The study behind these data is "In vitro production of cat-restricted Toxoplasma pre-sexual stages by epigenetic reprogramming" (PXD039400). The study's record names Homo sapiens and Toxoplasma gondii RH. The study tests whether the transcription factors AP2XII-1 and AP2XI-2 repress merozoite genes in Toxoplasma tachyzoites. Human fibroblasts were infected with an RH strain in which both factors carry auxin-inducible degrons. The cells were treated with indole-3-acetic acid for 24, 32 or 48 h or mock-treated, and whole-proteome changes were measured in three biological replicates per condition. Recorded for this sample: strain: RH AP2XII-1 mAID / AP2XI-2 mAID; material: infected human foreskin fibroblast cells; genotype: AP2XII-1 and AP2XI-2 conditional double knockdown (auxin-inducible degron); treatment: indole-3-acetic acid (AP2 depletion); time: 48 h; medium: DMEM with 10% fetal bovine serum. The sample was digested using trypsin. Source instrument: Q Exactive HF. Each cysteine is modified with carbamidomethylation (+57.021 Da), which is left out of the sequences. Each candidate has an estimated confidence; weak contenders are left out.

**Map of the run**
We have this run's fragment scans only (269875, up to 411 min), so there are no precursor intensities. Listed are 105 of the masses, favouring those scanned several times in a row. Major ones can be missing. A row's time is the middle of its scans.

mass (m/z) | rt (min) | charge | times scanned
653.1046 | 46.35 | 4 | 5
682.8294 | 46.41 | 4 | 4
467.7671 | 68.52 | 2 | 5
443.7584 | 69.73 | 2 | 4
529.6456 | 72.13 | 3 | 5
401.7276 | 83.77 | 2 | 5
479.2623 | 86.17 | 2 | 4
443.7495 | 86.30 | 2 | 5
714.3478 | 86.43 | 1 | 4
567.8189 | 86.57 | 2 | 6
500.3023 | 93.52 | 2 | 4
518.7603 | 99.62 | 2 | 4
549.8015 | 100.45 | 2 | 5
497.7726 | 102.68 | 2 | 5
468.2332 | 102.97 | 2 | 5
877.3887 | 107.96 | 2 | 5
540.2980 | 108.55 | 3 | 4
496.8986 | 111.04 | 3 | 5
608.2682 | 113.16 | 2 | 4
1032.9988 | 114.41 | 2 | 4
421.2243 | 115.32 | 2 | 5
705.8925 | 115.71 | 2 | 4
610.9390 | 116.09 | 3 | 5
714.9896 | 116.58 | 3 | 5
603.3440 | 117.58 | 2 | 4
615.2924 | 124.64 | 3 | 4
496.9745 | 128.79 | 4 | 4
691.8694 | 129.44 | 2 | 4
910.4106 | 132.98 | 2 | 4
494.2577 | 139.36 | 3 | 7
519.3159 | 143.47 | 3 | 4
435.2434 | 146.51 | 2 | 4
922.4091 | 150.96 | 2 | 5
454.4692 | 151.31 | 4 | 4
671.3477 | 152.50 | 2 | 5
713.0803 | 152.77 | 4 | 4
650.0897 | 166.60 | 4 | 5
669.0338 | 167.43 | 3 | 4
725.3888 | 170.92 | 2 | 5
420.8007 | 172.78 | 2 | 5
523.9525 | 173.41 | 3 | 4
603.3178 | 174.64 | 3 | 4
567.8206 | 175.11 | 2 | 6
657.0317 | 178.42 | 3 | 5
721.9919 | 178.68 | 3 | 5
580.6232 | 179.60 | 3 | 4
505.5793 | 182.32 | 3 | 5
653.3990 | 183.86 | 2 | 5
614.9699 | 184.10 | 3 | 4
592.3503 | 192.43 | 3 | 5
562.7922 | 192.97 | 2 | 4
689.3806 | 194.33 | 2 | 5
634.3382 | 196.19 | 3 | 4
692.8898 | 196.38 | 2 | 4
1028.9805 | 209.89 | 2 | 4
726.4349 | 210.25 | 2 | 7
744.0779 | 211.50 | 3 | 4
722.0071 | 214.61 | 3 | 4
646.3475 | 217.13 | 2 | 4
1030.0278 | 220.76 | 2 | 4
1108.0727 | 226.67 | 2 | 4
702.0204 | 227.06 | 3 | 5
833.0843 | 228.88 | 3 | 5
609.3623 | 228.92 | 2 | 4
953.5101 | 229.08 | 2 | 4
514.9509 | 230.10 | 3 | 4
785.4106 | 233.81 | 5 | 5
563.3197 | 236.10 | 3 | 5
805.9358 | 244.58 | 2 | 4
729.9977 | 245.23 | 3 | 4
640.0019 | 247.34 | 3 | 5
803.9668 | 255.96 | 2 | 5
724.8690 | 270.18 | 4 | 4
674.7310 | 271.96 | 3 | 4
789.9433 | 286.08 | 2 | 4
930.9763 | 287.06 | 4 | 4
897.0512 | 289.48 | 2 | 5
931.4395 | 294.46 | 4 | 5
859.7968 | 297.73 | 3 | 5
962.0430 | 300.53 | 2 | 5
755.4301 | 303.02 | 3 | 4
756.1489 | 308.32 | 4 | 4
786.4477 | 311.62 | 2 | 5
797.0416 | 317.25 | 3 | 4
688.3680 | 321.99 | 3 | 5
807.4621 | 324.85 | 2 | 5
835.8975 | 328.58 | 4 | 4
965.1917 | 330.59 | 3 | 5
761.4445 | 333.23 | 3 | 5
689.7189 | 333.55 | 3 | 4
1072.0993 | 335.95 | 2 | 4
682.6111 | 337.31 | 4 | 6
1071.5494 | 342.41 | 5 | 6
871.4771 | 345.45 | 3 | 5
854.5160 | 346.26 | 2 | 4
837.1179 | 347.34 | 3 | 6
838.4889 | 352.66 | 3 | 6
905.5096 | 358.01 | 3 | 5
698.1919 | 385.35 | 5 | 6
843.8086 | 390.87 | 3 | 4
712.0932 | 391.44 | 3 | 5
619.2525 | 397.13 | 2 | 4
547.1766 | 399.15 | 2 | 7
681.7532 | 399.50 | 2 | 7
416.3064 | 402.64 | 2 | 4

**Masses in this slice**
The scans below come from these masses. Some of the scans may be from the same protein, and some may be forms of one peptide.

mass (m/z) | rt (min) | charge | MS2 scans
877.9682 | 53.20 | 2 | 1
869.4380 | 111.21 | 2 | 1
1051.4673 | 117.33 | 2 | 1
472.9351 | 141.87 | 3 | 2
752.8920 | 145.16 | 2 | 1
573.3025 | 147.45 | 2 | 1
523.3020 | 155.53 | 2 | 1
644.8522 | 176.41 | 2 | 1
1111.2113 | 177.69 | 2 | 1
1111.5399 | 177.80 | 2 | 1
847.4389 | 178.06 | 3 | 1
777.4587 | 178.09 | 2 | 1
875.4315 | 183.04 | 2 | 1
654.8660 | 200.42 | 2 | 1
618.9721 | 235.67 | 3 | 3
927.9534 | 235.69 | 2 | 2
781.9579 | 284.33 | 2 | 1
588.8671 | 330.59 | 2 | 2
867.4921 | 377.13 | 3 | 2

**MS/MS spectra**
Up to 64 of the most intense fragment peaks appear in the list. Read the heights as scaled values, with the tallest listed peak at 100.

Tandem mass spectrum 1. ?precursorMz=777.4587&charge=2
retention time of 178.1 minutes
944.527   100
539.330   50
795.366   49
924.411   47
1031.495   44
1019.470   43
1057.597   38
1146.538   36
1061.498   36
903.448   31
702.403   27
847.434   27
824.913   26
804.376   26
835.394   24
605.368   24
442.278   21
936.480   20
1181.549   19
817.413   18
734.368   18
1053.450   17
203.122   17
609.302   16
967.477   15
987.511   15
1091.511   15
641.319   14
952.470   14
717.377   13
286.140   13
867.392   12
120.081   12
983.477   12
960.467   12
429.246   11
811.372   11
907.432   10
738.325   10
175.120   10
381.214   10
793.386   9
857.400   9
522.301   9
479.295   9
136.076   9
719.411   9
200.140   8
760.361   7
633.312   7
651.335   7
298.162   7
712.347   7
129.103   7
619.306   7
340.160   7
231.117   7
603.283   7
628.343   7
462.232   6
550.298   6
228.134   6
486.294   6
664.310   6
Interpretation: QVIGVLPQNPITFK
Assignment confidence: fairly high
Also possible: -
Source protein: ABC transporter transmembrane region domain-containing protein (TGVEG_305590, V4Z528, Toxoplasma gondii)
Fragment annotation: y(8) 944.53 | y(9) 1057.60 | y(5) 605.37 | immonium F 120.08 | b(4)-NH3 381.21 | b(5)-H2O 479.30 | y(6) 719.41 | a(2) 200.14 | y(1)-H2O 129.10 | b(2) 228.13

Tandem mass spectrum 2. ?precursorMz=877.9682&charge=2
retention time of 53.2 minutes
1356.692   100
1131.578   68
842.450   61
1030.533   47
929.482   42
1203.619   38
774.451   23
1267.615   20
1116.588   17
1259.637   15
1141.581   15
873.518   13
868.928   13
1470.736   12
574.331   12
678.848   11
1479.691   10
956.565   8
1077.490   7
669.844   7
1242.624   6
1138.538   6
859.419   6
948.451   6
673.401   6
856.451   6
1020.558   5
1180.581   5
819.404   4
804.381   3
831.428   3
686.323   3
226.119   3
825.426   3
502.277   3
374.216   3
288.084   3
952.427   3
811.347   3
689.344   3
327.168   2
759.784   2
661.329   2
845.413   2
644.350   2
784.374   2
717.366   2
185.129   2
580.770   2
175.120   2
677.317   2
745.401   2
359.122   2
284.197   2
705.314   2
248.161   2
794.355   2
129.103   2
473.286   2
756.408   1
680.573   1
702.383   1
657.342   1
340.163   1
Interpretation: ALVNPQTTSPTAAAQQR via the M+1 peak
Assignment confidence: high
Also possible: -
Source protein: Family UPF0121 protein (BN1205_017580, B9PHR4, Toxoplasma gondii)
Fragment annotation: y(13) 1356.69 | y(11) 1131.58 | y(8) 842.45 | y(10) 1030.53 | y(9) 929.48 | y(12) 1259.64 | y(14) 1470.74 | y(13)(2+) 678.85 | y(13)-H2O(2+) 669.84 | int PQ 226.12 | y(8)-NH3 825.43 | y(4) 502.28 | int PQT 327.17 | y(6) 644.35 | b(2) 185.13 | y(1) 175.12 | y(7) 745.40 | b(3) 284.20 | int NPQ 340.16

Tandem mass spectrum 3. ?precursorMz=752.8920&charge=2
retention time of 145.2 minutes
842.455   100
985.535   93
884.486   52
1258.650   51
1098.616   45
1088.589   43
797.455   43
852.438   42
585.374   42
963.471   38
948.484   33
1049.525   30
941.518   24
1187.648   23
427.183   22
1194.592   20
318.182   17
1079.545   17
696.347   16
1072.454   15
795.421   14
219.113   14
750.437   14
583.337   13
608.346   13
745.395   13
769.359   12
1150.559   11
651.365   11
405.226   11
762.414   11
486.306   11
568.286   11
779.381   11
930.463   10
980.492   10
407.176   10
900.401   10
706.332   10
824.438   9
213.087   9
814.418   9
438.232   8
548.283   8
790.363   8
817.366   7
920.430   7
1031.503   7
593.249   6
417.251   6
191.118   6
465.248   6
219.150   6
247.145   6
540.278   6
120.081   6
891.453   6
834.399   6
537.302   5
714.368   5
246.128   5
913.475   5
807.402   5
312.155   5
Interpretation: FVCLTSPDVPTLR
Assignment confidence: fairly high
Also possible: -
Source protein: Peroxin-12 (BN1205_004150, A0A0F7VB00, Toxoplasma gondii)
Fragment annotation: y(9) 985.54 | y(8) 884.49 | y(11) 1258.65 | y(10) 1098.62 | y(7) 797.46 | y(5) 585.37 | y(4) 486.31 | b(3) 407.18 | b(8) 920.43 | a(2) 219.15 | b(2) 247.15 | immonium F 120.08 | int PDV 312.16
Likely co-fragmented peptide: AFVVFVPHAVYQK [z=2] - b(2) 219.11 | b(3) 318.18 | b(4) 417.25 | y(4) 537.30 | y(5) 608.35 | y(7) 842.46 | y(8) 941.52 | y(9) 1088.59

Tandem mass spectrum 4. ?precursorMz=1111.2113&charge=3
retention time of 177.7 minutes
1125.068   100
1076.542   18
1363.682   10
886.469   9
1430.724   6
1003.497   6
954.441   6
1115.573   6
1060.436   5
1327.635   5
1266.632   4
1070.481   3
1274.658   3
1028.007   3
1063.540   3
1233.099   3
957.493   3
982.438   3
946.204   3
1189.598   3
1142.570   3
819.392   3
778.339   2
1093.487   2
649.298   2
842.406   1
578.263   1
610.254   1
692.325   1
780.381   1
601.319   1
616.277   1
Interpretation: SVDFFAEASQPPPAADRNPFASAAPSTASQAPK via the M+1 peak
Assignment confidence: medium
Also possible: SVDFFAEASQ[Deamidated]PPPAADRNPFASAAPSTASQAPK [very low]
Either deamidation, or the instrument picked a heavier isotope.
Source protein: ENTH domain-containing protein (TGRH88_040340, A0A7J6JZI2, Toxoplasma gondii)
Fragment annotation (first sequence): y(23)(2+) 1125.07 | y(22)(2+) 1076.54 | y(9) 886.47 | y(15) 1430.72 | y(12) 1115.57 | y(21)(2+) 1028.01 | y(10) 957.49 | b(7)-H2O 778.34 | b(6)-H2O 649.30 | b(5)-H2O 578.26 | y(6) 601.32

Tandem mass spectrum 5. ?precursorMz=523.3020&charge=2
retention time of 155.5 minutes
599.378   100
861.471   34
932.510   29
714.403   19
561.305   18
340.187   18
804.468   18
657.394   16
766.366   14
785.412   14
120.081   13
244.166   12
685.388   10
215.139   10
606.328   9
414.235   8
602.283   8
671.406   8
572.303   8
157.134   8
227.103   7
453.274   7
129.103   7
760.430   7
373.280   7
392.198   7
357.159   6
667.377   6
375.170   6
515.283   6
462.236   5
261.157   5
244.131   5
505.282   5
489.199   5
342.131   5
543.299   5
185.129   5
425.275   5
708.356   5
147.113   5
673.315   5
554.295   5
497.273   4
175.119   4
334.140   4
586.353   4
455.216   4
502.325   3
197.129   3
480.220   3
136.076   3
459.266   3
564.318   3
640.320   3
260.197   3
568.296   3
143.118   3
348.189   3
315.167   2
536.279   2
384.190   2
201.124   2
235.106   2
Interpretation: LAFDPELLK
Assignment confidence: high
Also possible: -
Source protein: ENTH domain-containing protein (TGRH88_040340, A0A7J6JZI2, Toxoplasma gondii)
Fragment annotation: y(5) 599.38 | y(7) 861.47 | y(8) 932.51 | y(6) 714.40 | int PEL 340.19 | immonium F 120.08 | a(2) 157.13 | int PE 227.10 | int PELL 453.27 | y(1)-H2O 129.10 | y(3) 373.28 | int FDPE 489.20 | int DPE 342.13 | b(2) 185.13 | y(1) 147.11 | b(6) 673.32 | int AFD 334.14 | int DPEL 455.22 | y(4) 502.33 | y(2) 260.20

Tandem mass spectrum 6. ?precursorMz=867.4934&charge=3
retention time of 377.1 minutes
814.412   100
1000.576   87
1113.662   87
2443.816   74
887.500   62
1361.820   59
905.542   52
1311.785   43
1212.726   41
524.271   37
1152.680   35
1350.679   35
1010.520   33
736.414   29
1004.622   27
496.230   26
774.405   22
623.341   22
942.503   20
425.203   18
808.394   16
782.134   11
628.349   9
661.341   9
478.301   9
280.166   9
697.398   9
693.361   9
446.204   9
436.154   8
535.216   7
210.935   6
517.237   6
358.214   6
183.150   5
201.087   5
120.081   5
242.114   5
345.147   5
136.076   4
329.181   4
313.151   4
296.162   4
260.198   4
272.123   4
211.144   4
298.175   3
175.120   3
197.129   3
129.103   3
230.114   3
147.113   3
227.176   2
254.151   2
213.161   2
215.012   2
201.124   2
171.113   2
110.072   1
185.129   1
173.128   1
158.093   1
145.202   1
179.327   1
Interpretation: APGYQPSLPVTQPIFVSQLVAFLK
Assignment confidence: fairly high
Also possible: -
Source protein: Peroxin-12 (BN1205_004150, A0A0F7VB00, Toxoplasma gondii)
Fragment annotation: b(8) 814.41 | y(12) 1361.82 | y(8) 905.54 | b(10) 1010.52 | y(9) 1004.62 | y(4) 478.30 | int PSL-H2O 280.17 | int PGYQ 446.20 | b(5) 517.24 | int PIF 358.21 | immonium F 120.08 | immonium Y 136.08 | int VTQ 329.18 | int QPS 313.15 | y(2) 260.20 | int PSL 298.18 | y(1)-H2O 129.10 | y(1) 147.11

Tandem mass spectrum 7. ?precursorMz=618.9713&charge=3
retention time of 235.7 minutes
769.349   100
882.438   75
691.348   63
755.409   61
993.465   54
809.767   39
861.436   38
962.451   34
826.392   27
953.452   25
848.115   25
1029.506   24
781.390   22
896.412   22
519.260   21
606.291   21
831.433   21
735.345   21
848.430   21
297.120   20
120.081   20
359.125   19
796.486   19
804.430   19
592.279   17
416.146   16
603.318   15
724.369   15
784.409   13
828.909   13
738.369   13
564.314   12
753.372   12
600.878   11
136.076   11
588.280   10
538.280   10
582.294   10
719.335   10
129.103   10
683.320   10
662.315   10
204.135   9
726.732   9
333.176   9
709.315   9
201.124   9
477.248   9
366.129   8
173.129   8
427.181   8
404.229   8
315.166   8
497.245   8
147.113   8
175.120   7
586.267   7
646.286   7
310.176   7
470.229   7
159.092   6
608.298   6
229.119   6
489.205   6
Interpretation: AGLSPAEEAFLSYDWAK
Assignment confidence: fairly high
Also possible: -
Source protein: Family UPF0121 protein (BN1205_017580, B9PHR4, Toxoplasma gondii)
Fragment annotation: y(6) 769.35 | y(7) 882.44 | b(9) 826.39 | y(8) 1029.51 | y(4) 519.26 | y(10)-H2O(2+) 606.29 | immonium F 120.08 | immonium Y 136.08 | y(1)-H2O 129.10 | y(2)-NH3 201.12 | int SYD 366.13 | int PAEE 427.18 | y(3) 404.23 | y(1) 147.11 | immonium W 159.09 | b(7)-H2O 608.30

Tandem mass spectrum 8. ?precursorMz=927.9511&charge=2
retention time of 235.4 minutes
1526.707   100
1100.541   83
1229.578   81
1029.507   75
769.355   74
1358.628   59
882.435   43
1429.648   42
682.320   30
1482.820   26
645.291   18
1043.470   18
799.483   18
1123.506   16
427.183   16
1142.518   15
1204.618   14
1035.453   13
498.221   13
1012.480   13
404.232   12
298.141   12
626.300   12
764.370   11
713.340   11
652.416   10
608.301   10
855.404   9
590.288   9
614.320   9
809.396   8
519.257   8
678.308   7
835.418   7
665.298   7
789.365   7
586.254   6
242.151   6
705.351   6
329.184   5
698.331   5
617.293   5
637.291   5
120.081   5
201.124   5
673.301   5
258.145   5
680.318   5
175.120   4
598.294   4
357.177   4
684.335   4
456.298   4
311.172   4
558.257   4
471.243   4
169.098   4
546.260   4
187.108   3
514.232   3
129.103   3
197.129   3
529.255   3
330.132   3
Same neutral mass as scan 7, at another charge and at about the same time. Recurring here: that scan's y(3), y(4), y(6), y(7) and y(8).
Interpretation: AGLSPAEEAFLSYDWAK
Assignment confidence: high
Also possible: -
Source protein: Family UPF0121 protein (BN1205_017580, B9PHR4, Toxoplasma gondii)
Fragment annotation: y(13) 1526.71 | y(9) 1100.54 | y(10) 1229.58 | y(8) 1029.51 | y(6) 769.36 | y(11) 1358.63 | y(7) 882.44 | y(12) 1429.65 | y(5) 682.32 | int PAEEAF 645.29 | int PAEE 427.18 | int PAEEA 498.22 | y(8)-NH3 1012.48 | y(3) 404.23 | int PAE 298.14 | b(7)-H2O 608.30 | y(15)-NH3(2+) 855.40 | y(4) 519.26 | y(5)-NH3 665.30 | b(3) 242.15 | b(4) 329.18 | immonium F 120.08 | y(2)-NH3 201.12 | int GLS 258.15 | b(4)-H2O 311.17 | int PA 169.10 | y(1)-H2O 129.10 | int AEE 330.13

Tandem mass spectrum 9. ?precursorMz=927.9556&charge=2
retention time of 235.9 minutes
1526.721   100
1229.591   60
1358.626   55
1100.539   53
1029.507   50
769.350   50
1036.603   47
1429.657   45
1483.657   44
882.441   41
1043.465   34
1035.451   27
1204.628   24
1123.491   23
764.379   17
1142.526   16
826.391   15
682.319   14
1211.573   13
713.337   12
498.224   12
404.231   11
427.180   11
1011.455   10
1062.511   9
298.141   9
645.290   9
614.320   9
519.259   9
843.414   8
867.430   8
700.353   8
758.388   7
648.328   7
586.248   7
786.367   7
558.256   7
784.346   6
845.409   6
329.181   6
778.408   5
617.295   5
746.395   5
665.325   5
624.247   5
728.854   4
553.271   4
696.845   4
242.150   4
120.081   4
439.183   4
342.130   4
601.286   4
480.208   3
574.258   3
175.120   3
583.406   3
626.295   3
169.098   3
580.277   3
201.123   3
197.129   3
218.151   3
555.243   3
The same neutral mass as scan 7, at another charge and at about the same time. Shared peaks include that scan's b(9), y(3), y(4), y(6), y(7) and y(8).
Interpretation: AGLSPAEEAFLSYDWAK
Assignment confidence: high
Also possible: -
Source protein: Family UPF0121 protein (BN1205_017580, B9PHR4, Toxoplasma gondii)
Fragment annotation: y(13) 1526.72 | y(10) 1229.59 | y(11) 1358.63 | y(9) 1100.54 | y(8) 1029.51 | y(6) 769.35 | y(12) 1429.66 | y(7) 882.44 | b(9) 826.39 | y(5) 682.32 | y(10)-H2O 1211.57 | int PAEEA 498.22 | y(3) 404.23 | int PAEE 427.18 | int PAE 298.14 | int PAEEAF 645.29 | y(4) 519.26 | b(4) 329.18 | b(3) 242.15 | immonium F 120.08 | int PA 169.10 | y(2)-NH3 201.12 | y(2) 218.15

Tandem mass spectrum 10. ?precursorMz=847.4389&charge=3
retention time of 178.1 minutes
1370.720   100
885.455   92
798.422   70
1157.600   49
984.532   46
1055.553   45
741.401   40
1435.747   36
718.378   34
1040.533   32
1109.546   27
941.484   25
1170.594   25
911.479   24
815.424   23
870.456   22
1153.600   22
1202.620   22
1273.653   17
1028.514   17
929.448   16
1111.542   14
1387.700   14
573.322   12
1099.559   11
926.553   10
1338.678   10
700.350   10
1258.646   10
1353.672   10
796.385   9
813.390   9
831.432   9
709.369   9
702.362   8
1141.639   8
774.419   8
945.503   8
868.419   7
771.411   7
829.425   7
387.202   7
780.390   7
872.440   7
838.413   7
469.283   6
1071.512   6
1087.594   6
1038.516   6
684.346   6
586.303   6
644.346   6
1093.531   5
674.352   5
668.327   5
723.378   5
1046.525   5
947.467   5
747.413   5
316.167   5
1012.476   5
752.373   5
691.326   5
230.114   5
Interpretation: TQPAAGAAFGGVAAPAFAVSGPGLNANR
Assignment confidence: high
Also possible: -
Source protein: ENTH domain-containing protein (TGRH88_040340, A0A7J6JZI2, Toxoplasma gondii)
Fragment annotation: y(14) 1370.72 | y(9) 885.46 | y(8) 798.42 | y(10) 984.53 | y(11) 1055.55 | y(7) 741.40 | b(14) 1170.59 | y(12) 1202.62 | y(13) 1273.65 | b(12) 1028.51 | b(11) 929.45 | b(13) 1099.56 | b(16) 1338.68 | y(14)-NH3 1353.67 | y(9)-NH3 868.42 | int APAF 387.20 | y(6) 644.35 | b(8) 668.33 | int PAF 316.17 | b(2) 230.11

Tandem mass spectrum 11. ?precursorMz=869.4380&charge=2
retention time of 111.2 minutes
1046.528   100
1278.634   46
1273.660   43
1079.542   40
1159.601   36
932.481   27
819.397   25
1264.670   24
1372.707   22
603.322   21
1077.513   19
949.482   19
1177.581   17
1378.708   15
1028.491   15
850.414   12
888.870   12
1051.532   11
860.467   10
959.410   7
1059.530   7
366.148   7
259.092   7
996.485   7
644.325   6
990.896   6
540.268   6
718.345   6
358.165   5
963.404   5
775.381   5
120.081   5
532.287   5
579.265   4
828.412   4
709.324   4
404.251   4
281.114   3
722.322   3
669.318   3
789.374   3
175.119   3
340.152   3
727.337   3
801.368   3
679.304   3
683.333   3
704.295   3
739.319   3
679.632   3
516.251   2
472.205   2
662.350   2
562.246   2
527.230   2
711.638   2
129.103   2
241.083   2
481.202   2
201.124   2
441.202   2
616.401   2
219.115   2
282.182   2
Interpretation: FAM[Oxidation]VNINLTDAGTQAR
Assignment confidence: high
Also possible: -
Source protein: ENTH domain-containing protein (TGRH88_040340, A0A7J6JZI2, Toxoplasma gondii)
Fragment annotation: y(10) 1046.53 | y(12) 1273.66 | y(11) 1159.60 | y(9) 932.48 | y(8) 819.40 | y(13) 1372.71 | y(6) 603.32 | b(3) 366.15 | y(7) 718.35 | immonium F 120.08 | y(5) 532.29 | b(5) 579.27 | b(7)-NH3 789.37 | y(1) 175.12 | b(2) 219.12

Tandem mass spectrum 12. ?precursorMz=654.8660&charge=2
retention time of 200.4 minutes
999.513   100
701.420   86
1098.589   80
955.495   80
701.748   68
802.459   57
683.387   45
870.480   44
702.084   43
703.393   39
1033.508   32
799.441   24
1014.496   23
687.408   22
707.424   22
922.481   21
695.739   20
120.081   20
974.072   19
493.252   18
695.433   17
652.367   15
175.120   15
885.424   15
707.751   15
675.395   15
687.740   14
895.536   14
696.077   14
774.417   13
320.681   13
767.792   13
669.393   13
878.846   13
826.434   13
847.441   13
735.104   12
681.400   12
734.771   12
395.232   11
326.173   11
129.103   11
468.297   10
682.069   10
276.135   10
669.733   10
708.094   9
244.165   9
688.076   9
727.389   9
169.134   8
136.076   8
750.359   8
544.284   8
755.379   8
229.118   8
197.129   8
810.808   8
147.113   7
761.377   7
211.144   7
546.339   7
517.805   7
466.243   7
Interpretation: LPVEAFSAVFTK
Assignment confidence: high
Also possible: -
Source protein: Patatin-like phospholipase domain-containing protein 6 (PNPLA6, Q8IY17, Homo sapiens)
Fragment annotation: y(9) 999.51 | y(10) 1098.59 | y(8) 870.48 | y(7) 799.44 | immonium F 120.08 | y(6) 652.37 | y(3) 395.23 | int PVE 326.17 | y(1)-H2O 129.10 | y(1) 147.11 | b(2) 211.14

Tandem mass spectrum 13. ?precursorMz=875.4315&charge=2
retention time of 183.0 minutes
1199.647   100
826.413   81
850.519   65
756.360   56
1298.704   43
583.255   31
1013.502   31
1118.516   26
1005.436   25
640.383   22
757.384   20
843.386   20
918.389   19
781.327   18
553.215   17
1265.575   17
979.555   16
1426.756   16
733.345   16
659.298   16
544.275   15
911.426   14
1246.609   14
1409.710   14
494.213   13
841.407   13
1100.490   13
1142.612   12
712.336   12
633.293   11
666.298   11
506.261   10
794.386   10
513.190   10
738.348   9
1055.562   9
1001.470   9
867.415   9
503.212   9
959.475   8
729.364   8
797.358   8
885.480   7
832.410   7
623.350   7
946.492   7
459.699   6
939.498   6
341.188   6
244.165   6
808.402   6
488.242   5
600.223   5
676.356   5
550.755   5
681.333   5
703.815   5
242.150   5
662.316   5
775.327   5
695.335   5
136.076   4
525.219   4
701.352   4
Interpretation: ASMTLSGYLPPLCDPK
Assignment confidence: medium
Also possible: -
Source protein: Patatin-like phospholipase domain-containing protein 6 (PNPLA6, Q8IY17, Homo sapiens), if the peptide is right
Fragment annotation: y(7) 826.41 | y(11) 1246.61 | y(6)-NH3 712.34 | y(6) 729.36 | y(8) 939.50 | y(2) 244.17 | y(7)-H2O 808.40 | immonium Y 136.08

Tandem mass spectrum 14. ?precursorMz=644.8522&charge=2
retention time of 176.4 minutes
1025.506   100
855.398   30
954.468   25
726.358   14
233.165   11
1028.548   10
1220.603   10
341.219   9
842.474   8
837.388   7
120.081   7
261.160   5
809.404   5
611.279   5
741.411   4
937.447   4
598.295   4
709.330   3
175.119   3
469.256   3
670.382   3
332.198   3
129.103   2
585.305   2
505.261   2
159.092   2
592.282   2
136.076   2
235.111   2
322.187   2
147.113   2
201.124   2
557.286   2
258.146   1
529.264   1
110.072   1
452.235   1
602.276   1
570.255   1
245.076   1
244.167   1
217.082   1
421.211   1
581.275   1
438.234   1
Interpretation: FLWTALSEPPK
Assignment confidence: high
Also possible: -
Source protein: ENTH domain-containing protein (TGRH88_040340, A0A7J6JZI2, Toxoplasma gondii)
Fragment annotation: a(2) 233.17 | y(9) 1028.55 | y(3) 341.22 | y(8) 842.47 | immonium F 120.08 | b(2) 261.16 | y(7) 741.41 | y(6) 670.38 | y(1)-H2O 129.10 | immonium W 159.09 | y(1) 147.11 | y(5) 557.29 | y(2) 244.17
Likely co-fragmented peptide: FIAVEQEFFR [z=2] - y(1) 175.12 | y(2) 322.19 | b(3) 332.20 | y(3) 469.26 | y(5) 726.36 | y(6) 855.40 | y(7) 954.47 | y(8) 1025.51

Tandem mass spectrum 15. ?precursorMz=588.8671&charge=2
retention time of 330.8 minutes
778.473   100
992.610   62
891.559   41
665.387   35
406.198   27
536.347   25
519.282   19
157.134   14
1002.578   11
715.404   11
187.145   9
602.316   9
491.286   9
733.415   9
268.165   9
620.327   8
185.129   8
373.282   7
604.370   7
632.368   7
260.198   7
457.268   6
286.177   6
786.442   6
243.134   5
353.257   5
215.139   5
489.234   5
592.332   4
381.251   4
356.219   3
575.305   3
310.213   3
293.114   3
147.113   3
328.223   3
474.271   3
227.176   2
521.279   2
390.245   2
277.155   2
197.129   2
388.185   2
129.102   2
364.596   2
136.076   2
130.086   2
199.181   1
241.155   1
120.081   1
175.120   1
Interpretation: ALTLLEYLLK
Assignment confidence: high
Also possible: -
Source protein: ENTH domain-containing protein (TGRH88_040340, A0A7J6JZI2, Toxoplasma gondii)
Fragment annotation: y(6) 778.47 | y(8) 992.61 | y(7) 891.56 | y(5) 665.39 | int LEY 406.20 | y(4) 536.35 | int LLEY 519.28 | a(2) 157.13 | int LT-CO 187.15 | b(3)-H2O 268.17 | b(2) 185.13 | y(3) 373.28 | y(2) 260.20 | int TLLE 457.27 | b(3) 286.18 | b(7)-H2O 786.44 | int LE 243.13 | int LT 215.14 | b(4)-H2O 381.25 | int LLE 356.22 | int LTL-H2O 310.21 | int EY 293.11 | y(1) 147.11 | int LTL 328.22 | int LL 227.18 | int YL 277.16 | int LT-H2O 197.13 | int LEY-H2O 388.19 | y(1)-H2O 129.10 | immonium Y 136.08 | y(1)-NH3 130.09 | int LL-CO 199.18

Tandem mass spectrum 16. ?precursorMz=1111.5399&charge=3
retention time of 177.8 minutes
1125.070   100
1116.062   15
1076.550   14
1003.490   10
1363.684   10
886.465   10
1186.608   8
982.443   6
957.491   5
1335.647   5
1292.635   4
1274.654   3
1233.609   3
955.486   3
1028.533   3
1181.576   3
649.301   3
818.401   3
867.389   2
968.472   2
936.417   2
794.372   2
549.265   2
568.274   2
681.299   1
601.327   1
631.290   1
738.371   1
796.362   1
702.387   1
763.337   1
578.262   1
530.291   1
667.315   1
Interpretation: SVDFFAEASQPPPAADRNPFASAAPSTASQAPK via the M+2 peak
Assignment confidence: medium
Also possible: SVDFFAEASQ[Deamidated]PPPAADRNPFASAAPSTASQAPK via the M+1 peak [very low]
Either deamidation, or the instrument picked a heavier isotope.
Source protein: ENTH domain-containing protein (TGRH88_040340, A0A7J6JZI2, Toxoplasma gondii)
Fragment annotation (first sequence): y(23)(2+) 1125.07 | y(23)-H2O(2+) 1116.06 | y(22)(2+) 1076.55 | y(9) 886.47 | y(13) 1186.61 | y(10) 957.49 | y(11) 1028.53 | b(6)-H2O 649.30 | b(8) 867.39 | b(9)-H2O 936.42 | int PPPAAD 549.27 | y(6) 601.33 | b(7) 796.36 | y(7) 702.39 | b(5)-H2O 578.26 | y(5) 530.29 | b(6) 667.32

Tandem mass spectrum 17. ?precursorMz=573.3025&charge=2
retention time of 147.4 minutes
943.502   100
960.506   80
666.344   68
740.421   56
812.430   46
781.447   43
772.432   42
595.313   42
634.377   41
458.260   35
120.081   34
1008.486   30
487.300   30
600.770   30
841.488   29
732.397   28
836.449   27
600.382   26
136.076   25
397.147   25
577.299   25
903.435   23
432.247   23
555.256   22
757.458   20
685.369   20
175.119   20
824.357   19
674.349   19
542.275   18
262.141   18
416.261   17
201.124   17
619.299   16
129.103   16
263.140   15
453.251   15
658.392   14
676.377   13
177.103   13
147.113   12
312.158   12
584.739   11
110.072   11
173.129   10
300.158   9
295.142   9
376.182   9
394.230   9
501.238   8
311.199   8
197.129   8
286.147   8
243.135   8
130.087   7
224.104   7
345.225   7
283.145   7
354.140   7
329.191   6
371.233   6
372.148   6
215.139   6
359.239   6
Interpretation: not identified

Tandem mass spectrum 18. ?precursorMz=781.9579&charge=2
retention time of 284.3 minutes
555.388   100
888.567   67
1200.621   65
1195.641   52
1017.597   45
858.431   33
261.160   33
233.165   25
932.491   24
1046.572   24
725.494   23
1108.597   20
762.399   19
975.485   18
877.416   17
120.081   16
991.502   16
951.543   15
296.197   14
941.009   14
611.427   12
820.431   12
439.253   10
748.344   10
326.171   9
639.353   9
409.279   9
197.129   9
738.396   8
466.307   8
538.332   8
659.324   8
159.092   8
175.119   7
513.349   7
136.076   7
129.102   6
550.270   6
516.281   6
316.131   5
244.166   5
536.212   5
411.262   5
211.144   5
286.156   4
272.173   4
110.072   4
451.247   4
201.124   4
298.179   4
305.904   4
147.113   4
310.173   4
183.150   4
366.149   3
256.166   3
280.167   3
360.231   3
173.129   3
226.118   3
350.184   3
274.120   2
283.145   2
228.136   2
Interpretation: LFVWEYGIPVVIK
Assignment confidence: high
Also possible: -
Source protein: Pre-mRNA-processing factor 17 (BN1205_080930, B9QEQ3, Toxoplasma gondii)
Fragment annotation: y(5) 555.39 | y(8) 888.57 | y(9) 1017.60 | b(2) 261.16 | a(2) 233.17 | y(7) 725.49 | b(7)-H2O 877.42 | immonium F 120.08 | int PVV 296.20 | int IPVV 409.28 | immonium W 159.09 | immonium Y 136.08 | y(1)-H2O 129.10 | int WEYG 536.21 | y(1) 147.11 | b(3) 360.23

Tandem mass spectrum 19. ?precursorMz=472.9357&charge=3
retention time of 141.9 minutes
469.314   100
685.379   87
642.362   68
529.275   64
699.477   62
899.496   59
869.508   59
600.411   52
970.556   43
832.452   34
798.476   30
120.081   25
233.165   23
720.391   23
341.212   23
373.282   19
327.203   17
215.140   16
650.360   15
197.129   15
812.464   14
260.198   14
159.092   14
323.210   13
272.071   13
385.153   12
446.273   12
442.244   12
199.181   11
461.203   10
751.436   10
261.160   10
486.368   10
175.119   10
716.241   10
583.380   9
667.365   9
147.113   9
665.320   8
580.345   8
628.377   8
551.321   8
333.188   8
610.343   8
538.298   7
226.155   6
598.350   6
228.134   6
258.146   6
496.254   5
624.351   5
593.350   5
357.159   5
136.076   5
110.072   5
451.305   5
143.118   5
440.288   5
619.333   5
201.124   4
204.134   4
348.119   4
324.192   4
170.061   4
Compared with scan 14, the neutral mass is about 128.10 Da heavier. Shared peaks include that scan's b(2) and y(1). Moved by the same mass: that scan's y(3) to 469.31 (y(4) here), y(5) to 685.38 (y(6) here), y(6) to 798.48 (y(7) here), y(7) to 869.51 (y(8) here), y(8) to 970.56 (y(9) here).
Interpretation: FLWTALSEPPKK
Assignment confidence: high
Also possible: -
Source protein: ENTH domain-containing protein (TGRH88_040340, A0A7J6JZI2, Toxoplasma gondii)
Fragment annotation: y(4) 469.31 | y(6) 685.38 | y(8) 869.51 | y(9) 970.56 | y(7) 798.48 | immonium F 120.08 | a(2) 233.17 | immonium W 159.09 | int PPK 323.21 | b(2) 261.16 | y(1) 147.11 | y(5)-H2O 580.35 | y(5) 598.35 | y(4)-H2O 451.31 | b(5) 619.33 | y(9)(3+) 324.19
Likely co-fragmented peptide: ECILSGLLSTHGK [z=3] - y(2) 204.13 | y(4) 442.24 | y(5) 529.28 | y(6) 642.36 | y(8) 812.46 | y(9) 899.50

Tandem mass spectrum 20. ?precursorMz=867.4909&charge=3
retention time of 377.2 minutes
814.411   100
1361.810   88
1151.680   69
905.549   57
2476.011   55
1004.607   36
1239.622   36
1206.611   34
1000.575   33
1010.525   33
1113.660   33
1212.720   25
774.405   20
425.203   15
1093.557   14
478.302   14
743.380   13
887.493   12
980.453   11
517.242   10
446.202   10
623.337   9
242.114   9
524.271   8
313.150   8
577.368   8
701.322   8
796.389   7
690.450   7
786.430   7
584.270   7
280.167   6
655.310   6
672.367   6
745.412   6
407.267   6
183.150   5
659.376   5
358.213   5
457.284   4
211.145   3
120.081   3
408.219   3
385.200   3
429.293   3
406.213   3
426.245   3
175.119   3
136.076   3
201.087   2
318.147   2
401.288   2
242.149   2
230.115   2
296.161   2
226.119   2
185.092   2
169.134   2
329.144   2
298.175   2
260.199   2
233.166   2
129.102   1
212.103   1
Same precursor as scan 6 and at about the same time. Recurring here: scan 6's b(5), b(8), b(10), y(2), y(4), y(8), y(9) and y(12).
Interpretation: APGYQPSLPVTQPIFVSQLVAFLK
Assignment confidence: high
Also possible: -
Source protein: Peroxin-12 (BN1205_004150, A0A0F7VB00, Toxoplasma gondii)
Fragment annotation: b(8) 814.41 | y(12) 1361.81 | y(10) 1151.68 | y(8) 905.55 | y(9) 1004.61 | b(12) 1239.62 | b(10) 1010.53 | b(11)-H2O 1093.56 | y(4) 478.30 | b(5) 517.24 | int PGYQ 446.20 | int QPS 313.15 | y(5) 577.37 | b(7) 701.32 | b(8)-H2O 796.39 | y(6) 690.45 | int PSL-H2O 280.17 | int PIFVSQ 672.37 | y(3) 407.27 | int LP-CO 183.15 | int PIF 358.21 | int PIFV 457.28 | int LP 211.15 | immonium F 120.08 | immonium Y 136.08 | int QL 242.15 | int TQ 230.12 | b(3) 226.12 | int PS 185.09 | int PSL 298.18 | y(2) 260.20 | y(1)-H2O 129.10 | int TQ-H2O 212.10

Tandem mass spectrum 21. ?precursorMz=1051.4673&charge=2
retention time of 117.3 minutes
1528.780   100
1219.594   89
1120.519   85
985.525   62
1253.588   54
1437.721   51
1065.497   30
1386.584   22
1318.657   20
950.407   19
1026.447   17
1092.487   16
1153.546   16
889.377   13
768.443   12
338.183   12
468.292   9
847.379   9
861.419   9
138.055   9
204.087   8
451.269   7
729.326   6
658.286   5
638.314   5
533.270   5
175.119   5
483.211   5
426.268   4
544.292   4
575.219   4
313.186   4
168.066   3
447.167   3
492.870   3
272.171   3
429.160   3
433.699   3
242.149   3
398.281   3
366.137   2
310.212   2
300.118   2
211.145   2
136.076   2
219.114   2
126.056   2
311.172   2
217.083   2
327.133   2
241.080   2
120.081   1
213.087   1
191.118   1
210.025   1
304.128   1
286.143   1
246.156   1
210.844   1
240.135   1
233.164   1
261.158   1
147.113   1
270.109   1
Interpretation: no peptide assigned

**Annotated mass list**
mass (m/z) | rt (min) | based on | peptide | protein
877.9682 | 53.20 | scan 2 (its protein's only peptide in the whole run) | ALVNPQTTSPTAAAQQR via the M+1 peak | Family UPF0121 protein (B9PHR4) (rests on one peptide)
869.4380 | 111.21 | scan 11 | FAM[Oxidation]VNINLTDAGTQAR | ENTH domain-containing protein (A0A7J6JZI2)
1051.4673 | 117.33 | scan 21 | unknown | -
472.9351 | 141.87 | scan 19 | FLWTALSEPPKK | ENTH domain-containing protein (A0A7J6JZI2)
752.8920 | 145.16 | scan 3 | FVCLTSPDVPTLR | Peroxin-12 (A0A0F7VB00)
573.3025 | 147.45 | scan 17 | unknown | -
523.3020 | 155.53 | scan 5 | LAFDPELLK | ENTH domain-containing protein (A0A7J6JZI2)
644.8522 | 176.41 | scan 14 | FLWTALSEPPK | ENTH domain-containing protein (A0A7J6JZI2)
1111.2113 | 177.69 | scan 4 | SVDFFAEASQPPPAADRNPFASAAPSTASQAPK via the M+1 peak (uncertain) | ENTH domain-containing protein (A0A7J6JZI2)
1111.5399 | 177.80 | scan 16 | SVDFFAEASQPPPAADRNPFASAAPSTASQAPK via the M+2 peak (uncertain) | ENTH domain-containing protein (A0A7J6JZI2)
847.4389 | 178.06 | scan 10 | TQPAAGAAFGGVAAPAFAVSGPGLNANR | ENTH domain-containing protein (A0A7J6JZI2)
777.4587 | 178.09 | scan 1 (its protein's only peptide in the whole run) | QVIGVLPQNPITFK | ABC transporter transmembrane region domain-containing protein (V4Z528) (rests on one peptide)
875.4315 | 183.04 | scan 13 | ASMTLSGYLPPLCDPK (uncertain) | PNPLA6, if the peptide is right
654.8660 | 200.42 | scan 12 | LPVEAFSAVFTK | PNPLA6
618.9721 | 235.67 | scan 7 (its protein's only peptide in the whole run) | AGLSPAEEAFLSYDWAK | Family UPF0121 protein (B9PHR4) (rests on one peptide)
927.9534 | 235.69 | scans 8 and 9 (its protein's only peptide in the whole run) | AGLSPAEEAFLSYDWAK | Family UPF0121 protein (B9PHR4) (rests on one peptide)
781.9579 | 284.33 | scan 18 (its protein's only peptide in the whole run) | LFVWEYGIPVVIK | Pre-mRNA-processing factor 17 (B9QEQ3) (rests on one peptide)
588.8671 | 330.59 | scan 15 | ALTLLEYLLK | ENTH domain-containing protein (A0A7J6JZI2)
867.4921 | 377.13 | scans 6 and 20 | APGYQPSLPVTQPIFVSQLVAFLK | Peroxin-12 (A0A0F7VB00)

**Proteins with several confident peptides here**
- Scans 2, 7, 8 and 9: 2 peptides of Family UPF0121 protein (BN1205_017580, B9PHR4, Toxoplasma gondii). These scans cover residues 9-25 and 357-373 of its 377 residues.
- Scans 3, 6 and 20: 2 peptides of Peroxin-12 (BN1205_004150, A0A0F7VB00, Toxoplasma gondii). These scans cover residues 187-199 and 217-240 of its 1043 residues.
- Scans 4, 5, 10, 11, 14, 15, 16 and 19: 7 peptides of ENTH domain-containing protein (TGRH88_040340, A0A7J6JZI2, Toxoplasma gondii). These scans cover residues 81-92, 99-108, 154-162, 434-466 and 475-518 of its 634 residues.